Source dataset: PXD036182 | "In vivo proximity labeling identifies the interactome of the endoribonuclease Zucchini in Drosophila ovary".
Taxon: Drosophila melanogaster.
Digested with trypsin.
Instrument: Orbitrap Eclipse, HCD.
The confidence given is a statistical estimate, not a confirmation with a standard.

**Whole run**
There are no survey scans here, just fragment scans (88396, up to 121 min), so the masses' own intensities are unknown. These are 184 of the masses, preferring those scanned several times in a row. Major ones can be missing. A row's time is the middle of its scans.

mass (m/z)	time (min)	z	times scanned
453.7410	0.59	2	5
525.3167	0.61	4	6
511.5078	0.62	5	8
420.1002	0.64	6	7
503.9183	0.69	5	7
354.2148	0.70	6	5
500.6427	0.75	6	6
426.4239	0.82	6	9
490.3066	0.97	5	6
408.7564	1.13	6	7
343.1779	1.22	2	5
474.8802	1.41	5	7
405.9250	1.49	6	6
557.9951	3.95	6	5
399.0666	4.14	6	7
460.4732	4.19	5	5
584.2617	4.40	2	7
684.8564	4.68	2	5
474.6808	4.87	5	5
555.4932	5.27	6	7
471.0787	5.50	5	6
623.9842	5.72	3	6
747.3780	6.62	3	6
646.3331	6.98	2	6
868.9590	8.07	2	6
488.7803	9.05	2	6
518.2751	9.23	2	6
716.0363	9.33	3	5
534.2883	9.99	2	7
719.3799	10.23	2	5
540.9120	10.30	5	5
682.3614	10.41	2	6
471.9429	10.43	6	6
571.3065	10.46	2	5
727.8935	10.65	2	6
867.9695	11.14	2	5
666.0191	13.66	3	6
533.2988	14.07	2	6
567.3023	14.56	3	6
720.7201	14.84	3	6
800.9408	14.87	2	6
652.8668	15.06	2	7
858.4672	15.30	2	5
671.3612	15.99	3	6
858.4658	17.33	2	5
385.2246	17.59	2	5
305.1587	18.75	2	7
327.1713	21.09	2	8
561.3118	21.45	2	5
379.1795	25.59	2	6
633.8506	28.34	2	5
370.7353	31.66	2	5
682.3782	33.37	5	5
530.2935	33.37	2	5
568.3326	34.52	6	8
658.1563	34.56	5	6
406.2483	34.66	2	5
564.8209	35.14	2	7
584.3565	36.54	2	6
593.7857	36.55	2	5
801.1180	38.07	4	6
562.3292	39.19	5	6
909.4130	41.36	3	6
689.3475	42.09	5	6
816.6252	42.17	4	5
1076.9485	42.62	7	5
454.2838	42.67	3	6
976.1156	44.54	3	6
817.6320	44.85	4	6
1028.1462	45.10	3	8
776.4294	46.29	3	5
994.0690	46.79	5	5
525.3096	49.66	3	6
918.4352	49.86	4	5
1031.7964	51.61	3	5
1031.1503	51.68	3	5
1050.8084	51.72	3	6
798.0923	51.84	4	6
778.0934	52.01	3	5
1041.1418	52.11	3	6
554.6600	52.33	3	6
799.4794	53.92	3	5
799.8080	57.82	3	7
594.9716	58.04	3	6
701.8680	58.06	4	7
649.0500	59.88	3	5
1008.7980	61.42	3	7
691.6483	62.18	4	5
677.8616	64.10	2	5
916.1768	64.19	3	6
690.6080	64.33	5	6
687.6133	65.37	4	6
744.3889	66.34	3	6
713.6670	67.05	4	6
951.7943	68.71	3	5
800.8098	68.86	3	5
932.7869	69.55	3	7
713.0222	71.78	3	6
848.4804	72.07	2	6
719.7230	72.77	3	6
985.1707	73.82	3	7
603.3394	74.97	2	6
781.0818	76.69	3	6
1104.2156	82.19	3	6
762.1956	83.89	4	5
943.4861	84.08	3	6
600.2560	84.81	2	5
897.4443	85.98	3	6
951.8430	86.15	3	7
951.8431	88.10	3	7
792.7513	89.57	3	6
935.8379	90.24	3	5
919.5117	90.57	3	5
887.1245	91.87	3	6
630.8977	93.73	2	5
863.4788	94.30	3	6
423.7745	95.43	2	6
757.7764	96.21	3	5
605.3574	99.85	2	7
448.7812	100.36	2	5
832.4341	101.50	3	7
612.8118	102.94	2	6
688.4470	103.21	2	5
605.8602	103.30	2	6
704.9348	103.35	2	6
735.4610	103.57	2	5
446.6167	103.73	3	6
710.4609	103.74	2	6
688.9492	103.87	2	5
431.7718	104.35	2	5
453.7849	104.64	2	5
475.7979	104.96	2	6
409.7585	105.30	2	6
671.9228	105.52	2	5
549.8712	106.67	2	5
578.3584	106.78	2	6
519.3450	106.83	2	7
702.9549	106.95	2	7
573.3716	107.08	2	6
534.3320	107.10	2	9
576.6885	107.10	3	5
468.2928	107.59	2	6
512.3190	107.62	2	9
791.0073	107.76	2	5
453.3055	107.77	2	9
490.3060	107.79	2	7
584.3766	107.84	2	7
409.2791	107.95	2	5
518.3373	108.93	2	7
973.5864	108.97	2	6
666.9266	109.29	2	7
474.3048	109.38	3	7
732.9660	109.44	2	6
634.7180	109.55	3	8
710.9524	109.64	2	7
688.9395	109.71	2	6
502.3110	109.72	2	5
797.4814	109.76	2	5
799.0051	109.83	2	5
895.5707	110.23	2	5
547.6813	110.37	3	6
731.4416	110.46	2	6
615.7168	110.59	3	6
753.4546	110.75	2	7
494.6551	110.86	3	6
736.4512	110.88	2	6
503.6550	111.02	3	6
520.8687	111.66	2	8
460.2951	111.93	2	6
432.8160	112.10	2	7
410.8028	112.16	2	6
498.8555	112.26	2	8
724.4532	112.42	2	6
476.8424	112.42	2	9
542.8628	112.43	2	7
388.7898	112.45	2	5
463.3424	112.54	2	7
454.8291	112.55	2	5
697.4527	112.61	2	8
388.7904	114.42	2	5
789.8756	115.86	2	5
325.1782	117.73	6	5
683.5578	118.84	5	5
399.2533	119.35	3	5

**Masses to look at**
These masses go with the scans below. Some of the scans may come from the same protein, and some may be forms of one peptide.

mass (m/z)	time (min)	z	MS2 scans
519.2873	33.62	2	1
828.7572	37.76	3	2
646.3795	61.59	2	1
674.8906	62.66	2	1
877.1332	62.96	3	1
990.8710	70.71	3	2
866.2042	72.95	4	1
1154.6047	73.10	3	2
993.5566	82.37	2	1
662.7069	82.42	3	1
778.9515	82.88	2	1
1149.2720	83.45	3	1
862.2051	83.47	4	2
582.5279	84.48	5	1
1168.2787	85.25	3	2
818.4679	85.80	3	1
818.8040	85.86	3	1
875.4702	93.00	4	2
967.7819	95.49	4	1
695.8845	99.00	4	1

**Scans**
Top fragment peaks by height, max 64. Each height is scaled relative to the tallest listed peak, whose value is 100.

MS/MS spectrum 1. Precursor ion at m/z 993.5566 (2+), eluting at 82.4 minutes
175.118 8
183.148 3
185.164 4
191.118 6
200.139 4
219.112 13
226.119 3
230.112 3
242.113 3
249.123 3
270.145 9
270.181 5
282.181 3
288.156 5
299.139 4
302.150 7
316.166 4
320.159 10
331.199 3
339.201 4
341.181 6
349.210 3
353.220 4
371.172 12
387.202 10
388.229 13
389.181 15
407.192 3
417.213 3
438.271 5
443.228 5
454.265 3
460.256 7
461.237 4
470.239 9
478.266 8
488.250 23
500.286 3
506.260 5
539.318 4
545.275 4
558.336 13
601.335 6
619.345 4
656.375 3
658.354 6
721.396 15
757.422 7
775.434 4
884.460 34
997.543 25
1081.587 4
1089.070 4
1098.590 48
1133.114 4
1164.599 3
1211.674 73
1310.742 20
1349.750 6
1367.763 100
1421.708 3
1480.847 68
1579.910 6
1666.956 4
Assignment: FATSVIGVLTLYYGIGGVR
Certainty: very high, 99%
Source protein: Translocating chain-associated membrane protein (TRAM, Q9U1L3)
Peaks accounted for: 175.118 y1, 191.118 a2, 219.112 b2, 270.145 internal TSV-H2O, 270.181 internal VIG, 288.156 internal TSV, 302.150 b3-H2O, 320.159 b3, 388.229 y4, 389.181 b4-H2O, 407.192 b4, 478.266 a5, 488.250 b5-H2O, 506.260 b5, 558.336 y6, 601.335 b6-H2O, 619.345 b6, 658.354 b7-H2O, 721.396 y7, 757.422 b8-H2O, 775.434 b8, 884.460 y8, 997.543 y9, 1098.590 y10, 1211.674 y11, 1310.742 y12, 1349.750 y13-H2O, 1367.763 y13, 1480.847 y14, 1579.910 y15, 1666.956 y16

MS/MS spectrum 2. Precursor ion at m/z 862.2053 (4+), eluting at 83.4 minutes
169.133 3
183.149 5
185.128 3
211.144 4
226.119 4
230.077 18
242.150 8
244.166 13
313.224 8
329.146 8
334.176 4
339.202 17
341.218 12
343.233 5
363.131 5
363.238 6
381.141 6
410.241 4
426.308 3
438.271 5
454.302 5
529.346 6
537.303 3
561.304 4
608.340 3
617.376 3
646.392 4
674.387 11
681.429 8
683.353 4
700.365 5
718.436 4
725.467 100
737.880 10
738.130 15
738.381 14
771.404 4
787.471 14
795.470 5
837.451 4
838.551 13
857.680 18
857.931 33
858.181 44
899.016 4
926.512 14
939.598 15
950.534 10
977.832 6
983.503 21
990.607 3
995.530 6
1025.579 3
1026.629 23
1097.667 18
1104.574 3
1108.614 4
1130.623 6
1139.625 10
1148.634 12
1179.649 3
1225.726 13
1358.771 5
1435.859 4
Assignment: DNVFNYYIPLHGLVSYGALAVNVMNPQIVPK
Certainty: high, 90%
Source protein: GEO09659p1 (Dmel\CG13220, Q6NP72)
Peaks accounted for: 230.077 b2, 244.166 y2, 329.146 b3, 339.202 internal PQI, 341.218 y6 2+, 343.233 y3, 438.271 internal PQIV, 617.376 internal PLHGLV, 681.429 y6, 795.470 y7, 857.931 b15-H2O 2+, 926.512 y8, 1025.579 y9, 1139.625 y10
Likely interfering peptide: AIGVLGYIYPTPIQASTIPVALLGR/3 at m/z 861.83, with 185.128 b2, 242.150 b3, 454.302 b5, 529.346 y5, 674.387 b7, 725.467 y7, 787.471 b8, 838.551 y8, 939.598 y9, 950.534 b9, 1026.629 y10, 1097.667 y11, 1148.634 b11, 1225.726 y12, 1358.771 b13, 1435.859 y14

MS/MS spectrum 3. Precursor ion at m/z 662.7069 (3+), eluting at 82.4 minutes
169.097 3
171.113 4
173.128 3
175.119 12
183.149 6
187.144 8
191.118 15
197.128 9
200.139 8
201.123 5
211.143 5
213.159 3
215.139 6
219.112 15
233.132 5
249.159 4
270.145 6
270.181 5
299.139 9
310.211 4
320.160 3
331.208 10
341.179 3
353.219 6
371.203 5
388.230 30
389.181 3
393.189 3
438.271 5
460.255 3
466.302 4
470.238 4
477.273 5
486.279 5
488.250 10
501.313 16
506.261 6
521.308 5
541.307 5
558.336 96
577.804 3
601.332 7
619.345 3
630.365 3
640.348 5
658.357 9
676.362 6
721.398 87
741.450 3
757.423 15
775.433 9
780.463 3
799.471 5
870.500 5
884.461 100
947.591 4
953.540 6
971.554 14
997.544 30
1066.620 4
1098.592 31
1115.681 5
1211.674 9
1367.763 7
Same neutral mass as scan 1, in a different charge state and at about the same time. Shared peaks include that scan's y4, y6, y7, y8, y9, y10, y11 and y13.
Assignment: FATSVIGVLTLYYGIGGVR
Certainty: very high, 99%
Source protein: Translocating chain-associated membrane protein (TRAM, Q9U1L3)
Peaks accounted for: 171.113 internal IG, 175.119 y1, 187.144 internal LT-CO, 191.118 a2, 197.128 internal LT-H2O, 213.159 internal VI, 215.139 internal LT, 219.112 b2, 270.181 internal VIG, 320.160 b3, 331.208 y3, 371.203 y4-NH3, 388.230 y4, 389.181 b4-H2O, 488.250 b5-H2O, 501.313 y5, 506.261 b5, 541.307 y6-NH3, 558.336 y6, 601.332 b6-H2O, 619.345 b6, 658.357 b7-H2O, 676.362 b7, 721.398 y7, 757.423 b8-H2O, 775.433 b8, 870.500 b9-H2O, 884.461 y8, 971.554 b10-H2O, 997.544 y9, 1098.592 y10, 1211.674 y11, 1367.763 y13

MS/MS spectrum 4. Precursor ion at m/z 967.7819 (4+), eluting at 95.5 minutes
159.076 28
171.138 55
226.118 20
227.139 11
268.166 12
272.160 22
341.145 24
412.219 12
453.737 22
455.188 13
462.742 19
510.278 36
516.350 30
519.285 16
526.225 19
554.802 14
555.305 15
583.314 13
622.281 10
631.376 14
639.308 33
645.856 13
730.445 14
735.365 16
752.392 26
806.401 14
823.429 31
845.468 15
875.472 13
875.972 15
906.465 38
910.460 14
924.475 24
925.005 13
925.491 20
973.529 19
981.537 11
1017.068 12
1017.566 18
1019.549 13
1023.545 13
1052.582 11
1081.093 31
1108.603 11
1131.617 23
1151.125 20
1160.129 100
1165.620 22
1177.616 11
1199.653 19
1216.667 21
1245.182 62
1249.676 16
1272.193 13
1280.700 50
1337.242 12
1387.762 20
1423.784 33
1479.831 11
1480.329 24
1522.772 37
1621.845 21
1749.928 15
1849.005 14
Assignment: SALPQDNALLATLAGLGTGAAIVKVGTDYIQDVDKLQK
Certainty: very high, 99%
Source protein: GEO09659p1 (Dmel\CG13220, Q6NP72)
Peaks accounted for: 159.076 b2, 226.118 internal PQ, 272.160 b3, 341.145 internal PQD, 455.188 internal PQDN, 516.350 y4, 526.225 internal PQDNA, 631.376 y5, 639.308 internal PQDNAL, 730.445 y6, 845.468 y7, 875.472 y15 2+, 875.972 y15 2+ isotope, 910.460 b9, 925.005 y16 2+, 973.529 y8, 1017.068 y18 2+, 1017.566 y18 2+ isotope, 1023.545 b10, 1052.582 y19 2+, 1081.093 y20 2+, 1131.617 y21 2+, 1151.125 y22-H2O 2+, 1160.129 y22 2+, 1177.616 b12-H2O, 1199.653 y35 3+, 1216.667 y23 2+, 1245.182 y24 2+, 1249.676 y10, 1272.193 y25-NH3 2+, 1280.700 y25 2+, 1337.242 y26 2+, 1387.762 y27 2+, 1479.831 y29 2+, 1480.329 y29 2+ isotope, 1522.772 y13, 1621.845 y14, 1749.928 y15, 1849.005 y16

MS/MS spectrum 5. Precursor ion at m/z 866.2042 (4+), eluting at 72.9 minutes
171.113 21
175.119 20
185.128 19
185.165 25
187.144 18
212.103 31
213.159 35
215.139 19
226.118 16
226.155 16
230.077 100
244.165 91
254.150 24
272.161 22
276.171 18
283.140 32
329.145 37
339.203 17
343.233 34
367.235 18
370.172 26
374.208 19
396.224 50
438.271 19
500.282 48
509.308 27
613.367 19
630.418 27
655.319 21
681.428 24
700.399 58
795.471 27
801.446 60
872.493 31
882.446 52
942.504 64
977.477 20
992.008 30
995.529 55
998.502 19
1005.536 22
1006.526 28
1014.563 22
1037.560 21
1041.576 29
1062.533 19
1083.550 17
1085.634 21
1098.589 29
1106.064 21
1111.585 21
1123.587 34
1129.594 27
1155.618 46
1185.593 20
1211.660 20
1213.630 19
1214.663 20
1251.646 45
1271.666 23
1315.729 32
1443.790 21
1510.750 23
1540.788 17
Against scan 2, the neutral mass is about 16.00 Da heavier. The peaks in common include scan 2's b2, b3, y2, y3, y6 and y7. Moved by the same mass: that scan's y8 to 942.504, y9 to 1041.576, y10 to 1155.618.
Assignment: DNVFNYYIPLHGLVSYGALAVNVM[Oxidation]NPQIVPK
Certainty: high, 90%
Source protein: GEO09659p1 (Dmel\CG13220, Q6NP72)
Peaks accounted for: 226.155 y2-H2O, 230.077 b2, 244.165 y2, 329.145 b3, 339.203 internal PQI, 343.233 y3, 374.208 internal YIP, 438.271 internal PQIV, 681.428 y6, 795.471 y7, 942.504 y8, 1041.576 y9, 1155.618 y10, 1251.646 b23-H2O 2+

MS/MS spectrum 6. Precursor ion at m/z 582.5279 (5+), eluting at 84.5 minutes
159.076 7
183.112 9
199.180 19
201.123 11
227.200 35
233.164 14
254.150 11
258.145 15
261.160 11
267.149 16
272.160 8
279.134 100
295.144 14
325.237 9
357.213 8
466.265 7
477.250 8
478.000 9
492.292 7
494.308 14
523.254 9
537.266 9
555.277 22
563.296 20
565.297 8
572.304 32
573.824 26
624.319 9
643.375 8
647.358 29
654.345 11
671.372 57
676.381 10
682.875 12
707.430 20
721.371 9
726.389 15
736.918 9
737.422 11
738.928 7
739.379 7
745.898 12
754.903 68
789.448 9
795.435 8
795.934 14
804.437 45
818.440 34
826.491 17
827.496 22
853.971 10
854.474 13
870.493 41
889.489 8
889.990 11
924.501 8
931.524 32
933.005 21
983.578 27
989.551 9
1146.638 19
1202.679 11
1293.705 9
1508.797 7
Assignment: KDLTNVFLISAVVGSAFYIYGRPHLK
Certainty: very high, 99%
Source protein: GEO09659p1 (Dmel\CG13220, Q6NP72)
Peaks accounted for: 159.076 internal SA, 183.112 internal IS-H2O, 201.123 internal IS, 233.164 internal FL-CO, 254.150 internal ISA-H2O, 258.145 internal SAV, 261.160 internal FL, 272.160 internal ISA, 357.213 b3, 466.265 b8 2+, 492.292 y8 2+, 494.308 y4, 555.277 b5-NH3, 572.304 b5, 573.824 y9 2+, 643.375 a6, 647.358 y10 2+, 654.345 b6-NH3, 671.372 b6, 682.875 y11 2+, 707.430 y6, 726.389 y12 2+, 745.898 y13-H2O 2+, 754.903 y13 2+, 795.435 y14-H2O 2+, 795.934 y14-H2O 2+ isotope, 804.437 y14 2+, 818.440 b7, 853.971 y15 2+, 854.474 y15 2+ isotope, 870.493 y7, 889.489 y16 2+, 889.990 y16 2+ isotope, 924.501 y17-NH3 2+, 931.524 b8, 933.005 y17 2+, 983.578 y8, 989.551 y18 2+, 1146.638 y9, 1202.679 b11, 1293.705 y10, 1508.797 y13

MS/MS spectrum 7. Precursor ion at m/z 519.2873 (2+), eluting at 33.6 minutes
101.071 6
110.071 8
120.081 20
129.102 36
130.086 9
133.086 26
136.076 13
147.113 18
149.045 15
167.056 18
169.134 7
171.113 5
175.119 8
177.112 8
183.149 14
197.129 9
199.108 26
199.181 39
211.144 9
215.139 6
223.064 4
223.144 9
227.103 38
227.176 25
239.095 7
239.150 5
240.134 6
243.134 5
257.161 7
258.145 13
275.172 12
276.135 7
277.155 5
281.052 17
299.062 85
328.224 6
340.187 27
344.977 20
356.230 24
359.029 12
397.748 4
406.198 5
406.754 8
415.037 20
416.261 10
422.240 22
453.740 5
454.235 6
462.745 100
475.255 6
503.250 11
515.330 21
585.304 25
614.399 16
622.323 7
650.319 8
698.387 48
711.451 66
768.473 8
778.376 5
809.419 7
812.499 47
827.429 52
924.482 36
Assignment: LPELYFQK
Certainty: very high, 99%
Source protein: Translocating chain-associated membrane protein (TRAM, Q9U1L3)
Peaks accounted for: 101.071 immonium Q, 120.081 immonium F, 129.102 y1-H2O, 130.086 y1-NH3, 136.076 immonium Y, 147.113 y1, 183.149 a2, 211.144 b2, 257.161 y2-H2O, 258.145 y2-NH3, 275.172 y2, 340.187 b3, 406.198 internal ELY, 422.240 y3, 453.740 y7-H2O 2+, 454.235 y7-NH3 2+, 462.745 y7 2+, 503.250 internal PELY, 585.304 y4, 650.319 internal PELYF, 698.387 y5, 778.376 internal PELYFQ, 809.419 y6-H2O, 827.429 y6, 924.482 y7

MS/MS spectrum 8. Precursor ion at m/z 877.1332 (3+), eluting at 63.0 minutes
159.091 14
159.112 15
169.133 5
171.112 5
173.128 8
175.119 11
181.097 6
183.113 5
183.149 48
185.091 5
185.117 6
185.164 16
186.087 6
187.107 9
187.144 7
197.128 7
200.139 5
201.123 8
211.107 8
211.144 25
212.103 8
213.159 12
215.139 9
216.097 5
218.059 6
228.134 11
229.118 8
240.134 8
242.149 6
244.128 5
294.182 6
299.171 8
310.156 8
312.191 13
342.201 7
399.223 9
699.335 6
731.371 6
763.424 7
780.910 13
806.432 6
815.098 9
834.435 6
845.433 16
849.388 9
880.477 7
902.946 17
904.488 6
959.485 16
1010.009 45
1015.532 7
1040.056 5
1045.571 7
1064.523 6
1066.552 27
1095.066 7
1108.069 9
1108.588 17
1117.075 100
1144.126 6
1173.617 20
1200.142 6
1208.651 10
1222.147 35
Assignment: SVPITLTLDEVRITIETC[Carbamidomethyl]NPTTR
Certainty: very high, 99%
Source protein: Uncharacterized protein, isoform E (Dm_2L:23546, M9PEM2)
Peaks accounted for: 159.112 a2, 169.133 internal VP-CO, 175.119 y1, 183.149 internal PI-CO, 187.107 b2, 187.144 internal IT-CO, 197.128 internal VP, 201.123 internal LD-CO, 211.144 internal PI, 212.103 internal NP, 215.139 internal IT, 229.118 internal LD, 294.182 internal PIT-H2O, 312.191 internal PIT, 731.371 y12 2+, 780.910 y13 2+, 815.098 y21 3+, 845.433 y14 2+, 849.388 y7, 902.946 y15 2+, 959.485 y16 2+, 1010.009 y17 2+, 1066.552 y18 2+, 1108.069 y19-H2O 2+, 1117.075 y19 2+, 1173.617 y20 2+, 1222.147 y21 2+

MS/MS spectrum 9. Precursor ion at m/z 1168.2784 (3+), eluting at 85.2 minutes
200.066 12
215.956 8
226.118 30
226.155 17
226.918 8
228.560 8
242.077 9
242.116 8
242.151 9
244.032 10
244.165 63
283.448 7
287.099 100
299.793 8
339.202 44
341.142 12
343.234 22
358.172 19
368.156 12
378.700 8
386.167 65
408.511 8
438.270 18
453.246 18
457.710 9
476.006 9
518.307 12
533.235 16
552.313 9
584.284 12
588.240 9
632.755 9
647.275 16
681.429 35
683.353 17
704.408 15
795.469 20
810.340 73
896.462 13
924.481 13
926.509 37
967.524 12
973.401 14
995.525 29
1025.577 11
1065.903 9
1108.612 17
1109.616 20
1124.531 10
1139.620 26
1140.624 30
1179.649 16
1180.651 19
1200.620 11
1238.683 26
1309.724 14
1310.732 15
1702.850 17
Relative to scan 2, this peptide measures about 57.02 Da heavier. Recurring here: that scan's y2, y3, y6, y7, y8, y9 and y10. Shifted by that mass: scan 2's b2 to 287.099, b3 to 386.167.
Assignment: [Carbamidomethyl]-DNVFNYYIPLHGLVSYGALAVNVMNPQIVPK
Certainty: moderate, 75%
Source protein: GEO09659p1 (Dmel\CG13220, Q6NP72), if the peptide is right
Peaks accounted for: 226.118 internal PQ, 226.155 y2-H2O, 242.151 internal QI, 244.165 y2, 287.099 b2, 339.202 internal PQI, 343.234 y3, 358.172 a3, 368.156 b3-H2O, 386.167 b3, 438.270 internal PQIV, 453.246 internal NPQI, 518.307 internal PLHGL, 533.235 b4, 588.240 internal FNYY, 647.275 b5, 681.429 y6, 795.469 y7, 810.340 b6, 926.509 y8, 973.401 b7, 1025.577 y9, 1139.620 y10, 1140.624 y10 isotope, 1238.683 y11, 1309.724 y12, 1310.732 y12 isotope, 1702.850 b14

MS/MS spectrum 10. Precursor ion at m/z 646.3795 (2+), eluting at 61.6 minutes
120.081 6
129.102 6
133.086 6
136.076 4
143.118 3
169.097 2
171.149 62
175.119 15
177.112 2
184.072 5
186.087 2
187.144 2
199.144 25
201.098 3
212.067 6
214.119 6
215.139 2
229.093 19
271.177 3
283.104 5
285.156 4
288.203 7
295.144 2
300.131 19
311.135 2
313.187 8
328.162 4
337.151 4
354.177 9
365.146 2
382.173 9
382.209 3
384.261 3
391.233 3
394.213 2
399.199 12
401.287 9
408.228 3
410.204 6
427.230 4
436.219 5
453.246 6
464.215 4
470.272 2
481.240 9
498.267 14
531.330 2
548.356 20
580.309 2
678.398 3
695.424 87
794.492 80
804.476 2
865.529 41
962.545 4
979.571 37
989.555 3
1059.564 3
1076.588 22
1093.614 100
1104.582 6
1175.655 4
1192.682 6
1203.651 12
Assignment: VVNNAVFFLIR
Certainty: very high, 99%
Source protein: Translocating chain-associated membrane protein (TRAM, Q9U1L3)
Peaks accounted for: 120.081 immonium F, 171.149 a2, 175.119 y1, 186.087 internal NA, 199.144 b2, 201.098 internal NN-CO, 214.119 internal VN, 229.093 internal NN, 271.177 y2-NH3, 285.156 internal NAV, 288.203 y2, 295.144 internal FF, 300.131 internal NNA, 313.187 b3, 328.162 internal VNN, 384.261 y3-NH3, 394.213 internal VFF, 399.199 internal VNNA, 401.287 y3, 408.228 internal FFL, 410.204 b4-NH3, 427.230 b4, 470.272 a5, 481.240 b5-NH3, 498.267 b5, 531.330 y4-NH3, 548.356 y4, 580.309 b6-NH3, 678.398 y5-NH3, 695.424 y5, 794.492 y6, 865.529 y7, 962.545 y8-NH3, 979.571 y8, 1076.588 y9-NH3, 1093.614 y9, 1175.655 y10-NH3, 1192.682 y10

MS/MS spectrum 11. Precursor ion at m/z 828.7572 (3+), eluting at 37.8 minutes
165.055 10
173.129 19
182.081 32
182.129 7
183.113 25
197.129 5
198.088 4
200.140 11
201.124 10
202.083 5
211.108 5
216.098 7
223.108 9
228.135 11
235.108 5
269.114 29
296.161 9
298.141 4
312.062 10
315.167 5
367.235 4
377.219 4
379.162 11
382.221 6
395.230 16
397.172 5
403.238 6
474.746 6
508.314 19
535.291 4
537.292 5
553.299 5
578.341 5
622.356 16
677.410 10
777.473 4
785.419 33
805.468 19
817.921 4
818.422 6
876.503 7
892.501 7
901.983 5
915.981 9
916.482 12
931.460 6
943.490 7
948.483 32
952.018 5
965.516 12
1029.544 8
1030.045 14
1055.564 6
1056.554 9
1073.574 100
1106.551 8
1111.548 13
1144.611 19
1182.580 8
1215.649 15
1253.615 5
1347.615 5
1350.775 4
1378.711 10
Assignment: GGALQVSVTAFQVDYYPYH[Carbamidomethyl]LAK
Certainty: very low, 35%
Source protein: Uncharacterized protein, isoform E (Dm_2L:23546, M9PEM2), if the peptide is right
Peaks accounted for: 200.140 y2-H2O, 201.124 y2-NH3, 474.746 y7 2+, 785.419 y6, 931.460 y7-NH3, 948.483 y7, 1111.548 y8

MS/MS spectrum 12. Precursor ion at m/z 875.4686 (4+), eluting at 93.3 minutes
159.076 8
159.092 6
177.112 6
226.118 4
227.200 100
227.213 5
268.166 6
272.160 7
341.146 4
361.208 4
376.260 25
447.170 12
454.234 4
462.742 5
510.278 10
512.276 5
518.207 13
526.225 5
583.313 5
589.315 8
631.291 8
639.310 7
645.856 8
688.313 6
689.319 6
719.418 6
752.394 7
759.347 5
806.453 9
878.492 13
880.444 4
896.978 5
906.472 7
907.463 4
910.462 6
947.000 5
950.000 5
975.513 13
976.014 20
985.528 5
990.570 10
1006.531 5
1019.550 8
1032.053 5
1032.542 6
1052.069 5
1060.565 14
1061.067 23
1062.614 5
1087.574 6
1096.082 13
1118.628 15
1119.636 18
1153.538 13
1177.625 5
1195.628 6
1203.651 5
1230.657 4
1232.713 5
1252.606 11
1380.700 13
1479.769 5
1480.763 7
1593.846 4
Relative to scan 4, the neutral mass is about 369.25 Da lighter. Recurring here: scan 4's b2, b3 and b9. Shifted by that mass, divided by the ion's charge: scan 4's y13 to 1153.538 (y10 here), y14 to 1252.606 (y11 here), y15 to 1380.700 (y12 here), y16 to 1479.769 (y13 here), y21 2+ to 947.000 (y18 2+ here).
Assignment: SALPQDNALLATLAGLGTGAAIVKVGTDYIQDVDK
Certainty: high, 90%
Source protein: GEO09659p1 (Dmel\CG13220, Q6NP72)
Peaks accounted for: 159.076 b2, 272.160 b3, 341.146 internal PQD, 361.208 y3, 526.225 internal PQDNA, 639.310 internal PQDNAL, 880.444 y7, 910.462 b9, 947.000 y18 2+, 975.513 y19 2+, 976.014 y19 2+ isotope, 1032.053 y20 2+, 1060.565 y21 2+, 1061.067 y21 2+ isotope, 1087.574 y22-NH3 2+, 1096.082 y22 2+, 1153.538 y10, 1177.625 b12-H2O, 1195.628 b12, 1252.606 y11, 1380.700 y12, 1479.769 y13, 1480.763 y13 isotope

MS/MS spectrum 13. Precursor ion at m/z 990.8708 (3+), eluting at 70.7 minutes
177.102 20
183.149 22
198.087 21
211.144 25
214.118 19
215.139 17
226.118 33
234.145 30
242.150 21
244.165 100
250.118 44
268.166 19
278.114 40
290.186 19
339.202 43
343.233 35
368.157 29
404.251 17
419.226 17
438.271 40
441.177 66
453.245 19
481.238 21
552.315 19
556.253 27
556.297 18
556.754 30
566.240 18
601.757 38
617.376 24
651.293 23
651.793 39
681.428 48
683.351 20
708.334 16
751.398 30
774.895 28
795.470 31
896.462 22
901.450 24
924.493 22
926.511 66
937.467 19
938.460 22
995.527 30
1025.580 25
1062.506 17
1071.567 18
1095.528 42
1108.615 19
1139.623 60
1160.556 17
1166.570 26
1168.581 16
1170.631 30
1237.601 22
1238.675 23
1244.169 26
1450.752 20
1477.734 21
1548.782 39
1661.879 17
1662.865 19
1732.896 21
Compared with scan 2, this peptide measures about 475.20 Da lighter. Shared peaks include that scan's y2, y3, y6, y7, y8, y9 and y10.
Assignment: NYYIPLHGLVSYGALAVNVMNPQIVPK
Certainty: very high, 99%
Source protein: GEO09659p1 (Dmel\CG13220, Q6NP72)
Peaks accounted for: 183.149 internal IP-CO, 211.144 internal IP, 214.118 internal VN, 226.118 internal PQ, 242.150 internal QI, 244.165 y2, 250.118 a2, 278.114 b2, 339.202 internal PQI, 343.233 y3, 438.271 internal PQIV, 441.177 b3, 453.245 internal NPQI, 617.376 internal PLHGLV, 681.428 y6, 774.895 b14 2+, 795.470 y7, 901.450 b7, 926.511 y8, 1025.580 y9, 1071.567 b9, 1139.623 y10, 1170.631 b10, 1477.734 b13, 1548.782 b14, 1661.879 b15, 1732.896 b16

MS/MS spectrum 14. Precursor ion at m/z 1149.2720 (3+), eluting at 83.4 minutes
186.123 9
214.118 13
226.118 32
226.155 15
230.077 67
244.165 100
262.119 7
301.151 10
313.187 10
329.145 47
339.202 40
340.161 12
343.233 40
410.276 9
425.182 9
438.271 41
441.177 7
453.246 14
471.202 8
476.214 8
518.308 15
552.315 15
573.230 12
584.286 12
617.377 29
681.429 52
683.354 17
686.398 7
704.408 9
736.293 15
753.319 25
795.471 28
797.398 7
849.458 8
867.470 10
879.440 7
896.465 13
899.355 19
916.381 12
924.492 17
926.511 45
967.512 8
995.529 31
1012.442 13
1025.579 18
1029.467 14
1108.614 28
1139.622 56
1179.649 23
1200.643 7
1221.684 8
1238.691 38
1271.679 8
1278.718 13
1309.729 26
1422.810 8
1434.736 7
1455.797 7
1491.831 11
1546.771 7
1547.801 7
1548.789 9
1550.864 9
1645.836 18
The same neutral mass as scan 2, in a different charge state and at about the same time. Shared peaks include scan 2's b3, y2, y3, y6, y7, y8, y9 and y10.
Assignment: DNVFNYYIPLHGLVSYGALAVNVMNPQIVPK
Certainty: very high, 99%
Source protein: GEO09659p1 (Dmel\CG13220, Q6NP72)
Peaks accounted for: 186.123 internal NV-CO, 214.118 internal NV, 226.118 internal PQ, 226.155 y2-H2O, 230.077 b2, 244.165 y2, 262.119 internal FN, 301.151 a3, 313.187 internal VNV, 329.145 b3, 339.202 internal PQI, 340.161 internal NPQ, 343.233 y3, 425.182 internal FNY, 438.271 internal PQIV, 441.177 internal NYY, 453.246 internal NPQI, 471.202 internal MNPQ, 476.214 b4, 518.308 internal PLHGL, 573.230 b5-NH3, 617.377 internal PLHGLV, 681.429 y6, 736.293 b6-NH3, 753.319 b6, 795.471 y7, 899.355 b7-NH3, 916.381 b7, 926.511 y8, 1012.442 b8-NH3, 1025.579 y9, 1029.467 b8, 1139.622 y10, 1238.691 y11, 1309.729 y12, 1422.810 y13, 1546.771 b13, 1550.864 y15, 1645.836 b14

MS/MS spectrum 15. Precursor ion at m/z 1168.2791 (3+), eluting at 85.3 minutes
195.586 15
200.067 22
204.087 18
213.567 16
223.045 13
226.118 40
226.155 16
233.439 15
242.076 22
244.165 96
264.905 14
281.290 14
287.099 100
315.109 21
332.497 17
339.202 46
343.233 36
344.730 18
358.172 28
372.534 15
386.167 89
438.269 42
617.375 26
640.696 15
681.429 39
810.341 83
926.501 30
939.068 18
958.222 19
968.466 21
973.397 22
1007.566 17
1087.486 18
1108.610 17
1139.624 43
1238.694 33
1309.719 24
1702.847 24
Assignment: [Carbamidomethyl]-DNVFNYYIPLHGLVSYGALAVNVMNPQIVPK
Certainty: low, 40%
Source protein: GEO09659p1 (Dmel\CG13220, Q6NP72), if the peptide is right
Peaks accounted for: 226.118 internal PQ, 226.155 y2-H2O, 244.165 y2, 287.099 b2, 339.202 internal PQI, 343.233 y3, 358.172 a3, 386.167 b3, 438.269 internal PQIV, 617.375 internal PLHGLV, 681.429 y6, 810.341 b6, 926.501 y8, 968.466 b16-NH3 2+, 973.397 b7, 1139.624 y10, 1238.694 y11, 1309.719 y12, 1702.847 b14

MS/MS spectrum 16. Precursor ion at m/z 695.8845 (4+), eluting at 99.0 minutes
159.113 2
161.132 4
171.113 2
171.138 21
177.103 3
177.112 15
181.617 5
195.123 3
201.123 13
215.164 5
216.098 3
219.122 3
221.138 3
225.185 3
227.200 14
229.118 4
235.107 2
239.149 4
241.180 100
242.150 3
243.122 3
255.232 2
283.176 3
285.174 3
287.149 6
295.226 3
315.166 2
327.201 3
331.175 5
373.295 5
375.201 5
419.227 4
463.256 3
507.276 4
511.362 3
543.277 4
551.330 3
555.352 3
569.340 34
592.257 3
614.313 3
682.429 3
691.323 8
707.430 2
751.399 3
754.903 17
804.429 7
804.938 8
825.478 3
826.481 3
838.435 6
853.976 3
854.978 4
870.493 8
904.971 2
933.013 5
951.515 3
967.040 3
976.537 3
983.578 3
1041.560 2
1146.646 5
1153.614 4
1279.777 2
Against scan 6, the neutral mass is about 128.09 Da lighter. Shared peaks include that scan's y6, y7, y8, y9, y13 2+, y15 2+ and y17 2+. Shifted by that mass: scan 6's b3 to 229.118 (b2 here), b6 to 543.277 (b5 here).
Assignment: DLTNVFLISAVVGSAFYIYGRPHLK
Certainty: high, 90%
Source protein: GEO09659p1 (Dmel\CG13220, Q6NP72)
Peaks accounted for: 201.123 a2, 229.118 b2, 543.277 b5, 707.430 y6, 754.903 y13 2+, 853.976 y15 2+, 870.493 y7, 933.013 y17 2+, 983.578 y8, 1146.646 y9

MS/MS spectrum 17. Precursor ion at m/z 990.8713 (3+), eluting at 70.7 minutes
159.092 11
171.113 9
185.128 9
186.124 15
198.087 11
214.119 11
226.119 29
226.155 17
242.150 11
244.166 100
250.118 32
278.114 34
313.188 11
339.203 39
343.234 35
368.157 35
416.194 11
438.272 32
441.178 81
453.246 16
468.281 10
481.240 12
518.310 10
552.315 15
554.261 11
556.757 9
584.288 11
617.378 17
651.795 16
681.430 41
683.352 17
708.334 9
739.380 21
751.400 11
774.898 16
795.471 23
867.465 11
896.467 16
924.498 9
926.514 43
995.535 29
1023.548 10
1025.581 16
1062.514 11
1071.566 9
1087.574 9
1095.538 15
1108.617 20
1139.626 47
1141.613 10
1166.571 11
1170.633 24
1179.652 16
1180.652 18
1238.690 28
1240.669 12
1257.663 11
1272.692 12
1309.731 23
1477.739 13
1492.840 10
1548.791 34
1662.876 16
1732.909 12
The same precursor as scan 13 and at about the same time. Recurring here: that scan's b16, y2, y3, y6, y7, y8, y9 and y10.
Assignment: NYYIPLHGLVSYGALAVNVMNPQIVPK
Certainty: very high, 99%
Source protein: GEO09659p1 (Dmel\CG13220, Q6NP72)
Peaks accounted for: 171.113 internal GL, 185.128 internal AL, 186.124 internal VN-CO, 214.119 internal VN, 226.119 internal PQ, 226.155 y2-H2O, 242.150 internal QI, 244.166 y2, 250.118 a2, 278.114 b2, 313.188 internal VNV, 339.203 internal PQI, 343.234 y3, 438.272 internal PQIV, 441.178 b3, 453.246 internal NPQI, 518.310 internal PLHGL, 554.261 b4, 617.378 internal PLHGLV, 681.430 y6, 739.380 b13 2+, 774.898 b14 2+, 795.471 y7, 926.514 y8, 1025.581 y9, 1071.566 b9, 1139.626 y10, 1170.633 b10, 1238.690 y11, 1257.663 b11, 1309.731 y12, 1477.739 b13, 1548.791 b14, 1732.909 b16

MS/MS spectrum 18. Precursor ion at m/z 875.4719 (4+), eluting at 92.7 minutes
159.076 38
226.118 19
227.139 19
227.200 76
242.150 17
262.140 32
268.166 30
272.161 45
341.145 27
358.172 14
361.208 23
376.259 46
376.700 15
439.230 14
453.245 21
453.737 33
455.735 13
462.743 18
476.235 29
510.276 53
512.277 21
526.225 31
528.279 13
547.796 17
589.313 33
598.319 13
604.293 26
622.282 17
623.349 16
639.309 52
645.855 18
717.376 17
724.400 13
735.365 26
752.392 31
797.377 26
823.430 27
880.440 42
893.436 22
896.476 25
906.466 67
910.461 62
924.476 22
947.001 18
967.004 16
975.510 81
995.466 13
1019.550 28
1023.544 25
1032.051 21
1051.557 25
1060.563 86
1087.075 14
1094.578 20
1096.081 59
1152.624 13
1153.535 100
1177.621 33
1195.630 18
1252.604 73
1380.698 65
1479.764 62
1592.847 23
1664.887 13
The same precursor as scan 12. Recurring here: that scan's y11, y12, y13, y18 2+, y19 2+, y20 2+, y21 2+ and y22 2+.
Assignment: SALPQDNALLATLAGLGTGAAIVKVGTDYIQDVDK
Certainty: very high, 99%
Source protein: GEO09659p1 (Dmel\CG13220, Q6NP72)
Peaks accounted for: 159.076 b2, 226.118 internal PQ, 242.150 internal IQ, 262.140 y2, 272.161 b3, 341.145 internal PQD, 361.208 y3, 476.235 y4, 526.225 internal PQDNA, 604.293 y5, 639.309 internal PQDNAL, 717.376 y6, 797.377 b8, 880.440 y7, 893.436 b9-NH3, 896.476 y17 2+, 910.461 b9, 947.001 y18 2+, 967.004 y19-NH3 2+, 975.510 y19 2+, 995.466 y8, 1023.544 b10, 1032.051 y20 2+, 1051.557 y21-H2O 2+, 1060.563 y21 2+, 1087.075 y22-H2O 2+, 1094.578 b11, 1096.081 y22 2+, 1152.624 y23 2+, 1153.535 y10, 1177.621 b12-H2O, 1195.630 b12, 1252.604 y11, 1380.698 y12, 1479.764 y13, 1592.847 y14

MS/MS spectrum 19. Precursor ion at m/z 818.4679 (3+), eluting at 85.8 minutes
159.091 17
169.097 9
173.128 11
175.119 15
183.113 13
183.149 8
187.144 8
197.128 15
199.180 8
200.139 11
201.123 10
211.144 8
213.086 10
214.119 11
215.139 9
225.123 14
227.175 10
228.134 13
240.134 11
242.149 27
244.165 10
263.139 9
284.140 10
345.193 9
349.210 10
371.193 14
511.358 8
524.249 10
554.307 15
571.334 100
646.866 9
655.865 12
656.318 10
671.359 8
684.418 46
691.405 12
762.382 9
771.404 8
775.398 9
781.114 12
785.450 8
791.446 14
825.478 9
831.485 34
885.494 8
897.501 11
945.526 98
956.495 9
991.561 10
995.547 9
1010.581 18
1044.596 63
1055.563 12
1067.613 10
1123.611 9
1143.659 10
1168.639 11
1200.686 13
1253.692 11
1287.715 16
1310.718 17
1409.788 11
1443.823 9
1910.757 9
Assignment: LQEEGVKLIGVSGVVNFLPWLR
Certainty: very high, 99%
Source protein: Cytochrome P450 306a1 (phtm, Q9VWR5)
Peaks accounted for: 159.091 immonium W, 175.119 y1, 183.149 internal LP-CO, 199.180 internal LI-CO, 211.144 internal LP, 214.119 internal VN, 225.123 b2-NH3, 227.175 internal LI, 242.149 b2, 284.140 internal PW, 371.193 b3, 554.307 y4-NH3, 571.334 y4, 646.866 b13-H2O 2+, 655.865 b13 2+, 656.318 b6, 684.418 y5, 831.485 y6, 885.494 b17 2+, 897.501 b8, 945.526 y7, 1010.581 b9, 1044.596 y8, 1067.613 b10, 1143.659 y9, 1200.686 y10, 1253.692 b12, 1287.715 y11, 1310.718 b13, 1409.788 b14, 1443.823 y13

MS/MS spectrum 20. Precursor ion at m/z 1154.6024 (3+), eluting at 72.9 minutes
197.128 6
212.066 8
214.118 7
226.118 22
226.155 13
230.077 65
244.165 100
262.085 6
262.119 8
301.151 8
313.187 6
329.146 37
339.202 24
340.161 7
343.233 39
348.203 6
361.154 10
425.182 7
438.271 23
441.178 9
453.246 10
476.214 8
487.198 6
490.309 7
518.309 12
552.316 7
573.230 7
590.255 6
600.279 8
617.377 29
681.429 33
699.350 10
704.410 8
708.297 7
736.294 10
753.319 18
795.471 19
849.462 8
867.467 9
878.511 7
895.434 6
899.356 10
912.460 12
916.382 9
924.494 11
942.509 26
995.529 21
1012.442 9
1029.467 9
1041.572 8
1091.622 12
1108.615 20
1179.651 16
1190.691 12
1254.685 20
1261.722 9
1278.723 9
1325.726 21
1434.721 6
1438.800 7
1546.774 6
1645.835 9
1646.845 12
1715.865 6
Same neutral mass as scan 5, in a different charge state and at about the same time. The peaks in common include scan 5's b2, b3, y2, y3, y6, y7, y8 and y9.
Assignment: DNVFNYYIPLHGLVSYGALAVNVM[Oxidation]NPQIVPK
Certainty: very high, 99%
Source protein: GEO09659p1 (Dmel\CG13220, Q6NP72)
Peaks accounted for: 197.128 internal VP, 212.066 b2-H2O, 214.118 internal NV, 226.118 internal PQ, 226.155 y2-H2O, 230.077 b2, 244.165 y2, 262.085 internal M[Oxidation]N, 262.119 internal FN, 301.151 a3, 313.187 internal VNV, 329.146 b3, 339.202 internal PQI, 340.161 internal NPQ, 343.233 y3, 348.203 internal PLH, 361.154 internal NVM[Oxidation], 425.182 internal FNY, 438.271 internal PQIV, 441.178 internal NYY, 453.246 internal NPQI, 476.214 b4, 487.198 internal M[Oxidation]NPQ, 518.309 internal PLHGL, 573.230 b5-NH3, 590.255 b5, 617.377 internal PLHGLV, 681.429 y6, 736.294 b6-NH3, 753.319 b6, 795.471 y7, 878.511 y8-CH4SO, 899.356 b7-NH3, 916.382 b7, 942.509 y8, 1012.442 b8-NH3, 1029.467 b8, 1041.572 y9, 1091.622 y10-CH4SO, 1190.691 y11-CH4SO, 1254.685 y11, 1261.722 y12-CH4SO, 1325.726 y12, 1438.800 y13, 1546.774 b13, 1645.835 b14, 1646.845 b14 isotope

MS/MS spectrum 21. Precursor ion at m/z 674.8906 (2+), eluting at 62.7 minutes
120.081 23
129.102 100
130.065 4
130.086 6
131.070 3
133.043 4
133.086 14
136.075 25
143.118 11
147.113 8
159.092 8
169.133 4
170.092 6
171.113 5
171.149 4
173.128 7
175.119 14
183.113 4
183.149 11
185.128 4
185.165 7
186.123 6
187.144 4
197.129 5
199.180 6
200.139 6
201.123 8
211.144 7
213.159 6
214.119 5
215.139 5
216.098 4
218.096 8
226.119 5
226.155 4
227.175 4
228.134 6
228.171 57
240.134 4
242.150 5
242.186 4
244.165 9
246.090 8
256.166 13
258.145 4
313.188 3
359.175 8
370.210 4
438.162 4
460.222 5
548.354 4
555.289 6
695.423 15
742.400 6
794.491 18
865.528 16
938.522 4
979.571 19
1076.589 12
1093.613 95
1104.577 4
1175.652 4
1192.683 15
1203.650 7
Compared with scan 10, the neutral mass is about 57.02 Da heavier. The peaks in common include scan 10's y1, y4, y5, y6, y7, y8, y9 and y10. Shifted by that mass: that scan's b2 to 256.166, b3 to 370.210, b5 to 555.289.
Assignment: [Carbamidomethyl]-VVNNAVFFLIR
Certainty: moderate, 75%
Source protein: Translocating chain-associated membrane protein (TRAM, Q9U1L3), if the peptide is right
Peaks accounted for: 120.081 immonium F, 129.102 a1, 143.118 internal AV-CO, 171.113 internal AV, 175.119 y1, 186.123 internal VN-CO, 199.180 internal LI-CO, 214.119 internal VN, 227.175 internal LI, 228.171 a2, 256.166 b2, 370.210 b3, 548.354 y4, 555.289 b5, 695.423 y5, 794.491 y6, 865.528 y7, 979.571 y8, 1076.589 y9-NH3, 1093.613 y9, 1175.652 y10-NH3, 1192.683 y10

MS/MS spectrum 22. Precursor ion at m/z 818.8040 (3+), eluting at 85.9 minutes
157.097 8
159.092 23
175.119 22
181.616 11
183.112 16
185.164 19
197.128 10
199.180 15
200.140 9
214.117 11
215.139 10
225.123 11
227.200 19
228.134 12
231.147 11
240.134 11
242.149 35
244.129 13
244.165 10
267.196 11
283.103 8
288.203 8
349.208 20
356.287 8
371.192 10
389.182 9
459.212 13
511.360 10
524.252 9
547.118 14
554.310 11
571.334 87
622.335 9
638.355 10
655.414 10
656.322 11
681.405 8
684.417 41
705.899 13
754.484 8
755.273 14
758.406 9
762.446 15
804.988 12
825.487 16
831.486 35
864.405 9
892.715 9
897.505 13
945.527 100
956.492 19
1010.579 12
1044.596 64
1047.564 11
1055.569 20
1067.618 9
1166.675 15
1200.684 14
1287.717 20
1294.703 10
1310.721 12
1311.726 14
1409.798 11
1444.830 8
Assignment: LQEEGVKLIGVSGVVNFLPWLR with an M+1 precursor
Certainty: very high, 99%
Source protein: Cytochrome P450 306a1 (phtm, Q9VWR5)
Peaks accounted for: 157.097 internal GV, 159.092 immonium W, 175.119 y1, 214.117 internal VN, 225.123 b2-NH3, 242.149 b2, 244.129 internal GVS, 288.203 y2, 371.192 b3, 554.310 y4-NH3, 571.334 y4, 656.322 b6, 684.417 y5, 831.486 y6, 897.505 b8, 945.527 y7, 1010.579 b9, 1044.596 y8, 1166.675 b11, 1200.684 y10, 1287.717 y11, 1310.721 b13, 1311.726 b13 isotope, 1409.798 b14

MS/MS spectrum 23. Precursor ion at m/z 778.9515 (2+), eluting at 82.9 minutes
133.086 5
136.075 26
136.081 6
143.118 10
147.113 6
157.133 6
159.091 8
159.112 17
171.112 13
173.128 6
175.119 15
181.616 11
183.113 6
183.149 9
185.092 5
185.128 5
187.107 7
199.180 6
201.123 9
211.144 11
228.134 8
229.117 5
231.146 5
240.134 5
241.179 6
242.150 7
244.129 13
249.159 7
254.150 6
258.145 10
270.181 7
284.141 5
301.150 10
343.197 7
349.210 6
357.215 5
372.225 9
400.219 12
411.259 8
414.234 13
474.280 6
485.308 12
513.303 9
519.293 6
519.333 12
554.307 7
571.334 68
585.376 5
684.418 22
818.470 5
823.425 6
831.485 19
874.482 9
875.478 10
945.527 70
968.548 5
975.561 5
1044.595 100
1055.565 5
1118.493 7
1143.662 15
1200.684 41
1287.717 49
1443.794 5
Compared with scan 19, this peptide measures about 896.49 Da lighter. Recurring here: scan 19's y5, y6, y7, y8, y9, y10, y11 and y13. Shifted by that mass: that scan's b13 to 414.234 (b5 here), b14 to 513.303 (b6 here).
Assignment: IGVSGVVNFLPWLR
Certainty: very high, 99%
Source protein: Cytochrome P450 306a1 (phtm, Q9VWR5)
Peaks accounted for: 143.118 a2, 159.091 immonium W, 159.112 internal VS-CO, 171.112 b2, 175.119 y1, 183.149 internal LP-CO, 187.107 internal VS, 211.144 internal LP, 244.129 internal GVS, 270.181 b3, 284.141 internal PW, 301.150 internal GVSG, 343.197 internal VSGV, 357.215 b4, 414.234 b5, 474.280 y3, 485.308 a6, 513.303 b6, 554.307 y4-NH3, 571.334 y4, 684.418 y5, 831.485 y6, 945.527 y7, 968.548 b10-H2O, 1044.595 y8, 1143.662 y9, 1200.684 y10, 1287.717 y11, 1443.794 y13

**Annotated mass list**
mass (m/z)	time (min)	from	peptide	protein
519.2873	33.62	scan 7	LPELYFQK	TRAM
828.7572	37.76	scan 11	GGALQVSVTAFQVDYYPYH[Carbamidomethyl]LAK (only a guess)	Uncharacterized protein, isoform E (M9PEM2), if the peptide is right
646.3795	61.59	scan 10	VVNNAVFFLIR	TRAM
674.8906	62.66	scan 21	[Carbamidomethyl]-VVNNAVFFLIR (uncertain)	TRAM, if the peptide is right
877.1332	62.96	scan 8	SVPITLTLDEVRITIETC[Carbamidomethyl]NPTTR	Uncharacterized protein, isoform E (M9PEM2)
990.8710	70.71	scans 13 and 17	NYYIPLHGLVSYGALAVNVMNPQIVPK	GEO09659p1 (Q6NP72)
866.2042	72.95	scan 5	DNVFNYYIPLHGLVSYGALAVNVM[Oxidation]NPQIVPK	GEO09659p1 (Q6NP72)
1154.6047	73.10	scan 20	DNVFNYYIPLHGLVSYGALAVNVM[Oxidation]NPQIVPK	GEO09659p1 (Q6NP72)
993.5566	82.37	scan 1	FATSVIGVLTLYYGIGGVR	TRAM
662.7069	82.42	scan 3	FATSVIGVLTLYYGIGGVR	TRAM
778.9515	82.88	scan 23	IGVSGVVNFLPWLR	phtm
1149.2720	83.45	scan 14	DNVFNYYIPLHGLVSYGALAVNVMNPQIVPK	GEO09659p1 (Q6NP72)
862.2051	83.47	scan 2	DNVFNYYIPLHGLVSYGALAVNVMNPQIVPK	GEO09659p1 (Q6NP72)
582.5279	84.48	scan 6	KDLTNVFLISAVVGSAFYIYGRPHLK	GEO09659p1 (Q6NP72)
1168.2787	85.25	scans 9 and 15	[Carbamidomethyl]-DNVFNYYIPLHGLVSYGALAVNVMNPQIVPK (uncertain)	GEO09659p1 (Q6NP72), if the peptide is right
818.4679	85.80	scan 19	LQEEGVKLIGVSGVVNFLPWLR	phtm
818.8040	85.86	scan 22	LQEEGVKLIGVSGVVNFLPWLR with an M+1 precursor	phtm
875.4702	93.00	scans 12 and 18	SALPQDNALLATLAGLGTGAAIVKVGTDYIQDVDK	GEO09659p1 (Q6NP72)
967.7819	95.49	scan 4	SALPQDNALLATLAGLGTGAAIVKVGTDYIQDVDKLQK	GEO09659p1 (Q6NP72)
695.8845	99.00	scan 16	DLTNVFLISAVVGSAFYIYGRPHLK	GEO09659p1 (Q6NP72)

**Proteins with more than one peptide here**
- Scans 1, 3, 7 and 10: 3 peptides of Translocating chain-associated membrane protein (TRAM, Q9U1L3). These scans cover residues 186-193 and 260-289 of its 368 residues. Scan 21 may belong here too.
- Scans 2, 4, 5, 6, 12, 13, 14, 16, 17, 18 and 20: 6 peptides of GEO09659p1 (Dmel\CG13220, Q6NP72). These scans cover residues 24-54, 59-84 and 115-152 of its 153 residues. Scans 9 and 15 may belong here too.
- Scans 19, 22 and 23: 2 peptides of Cytochrome P450 306a1 (phtm, Q9VWR5). These scans cover residues 227-248 of its 574 residues.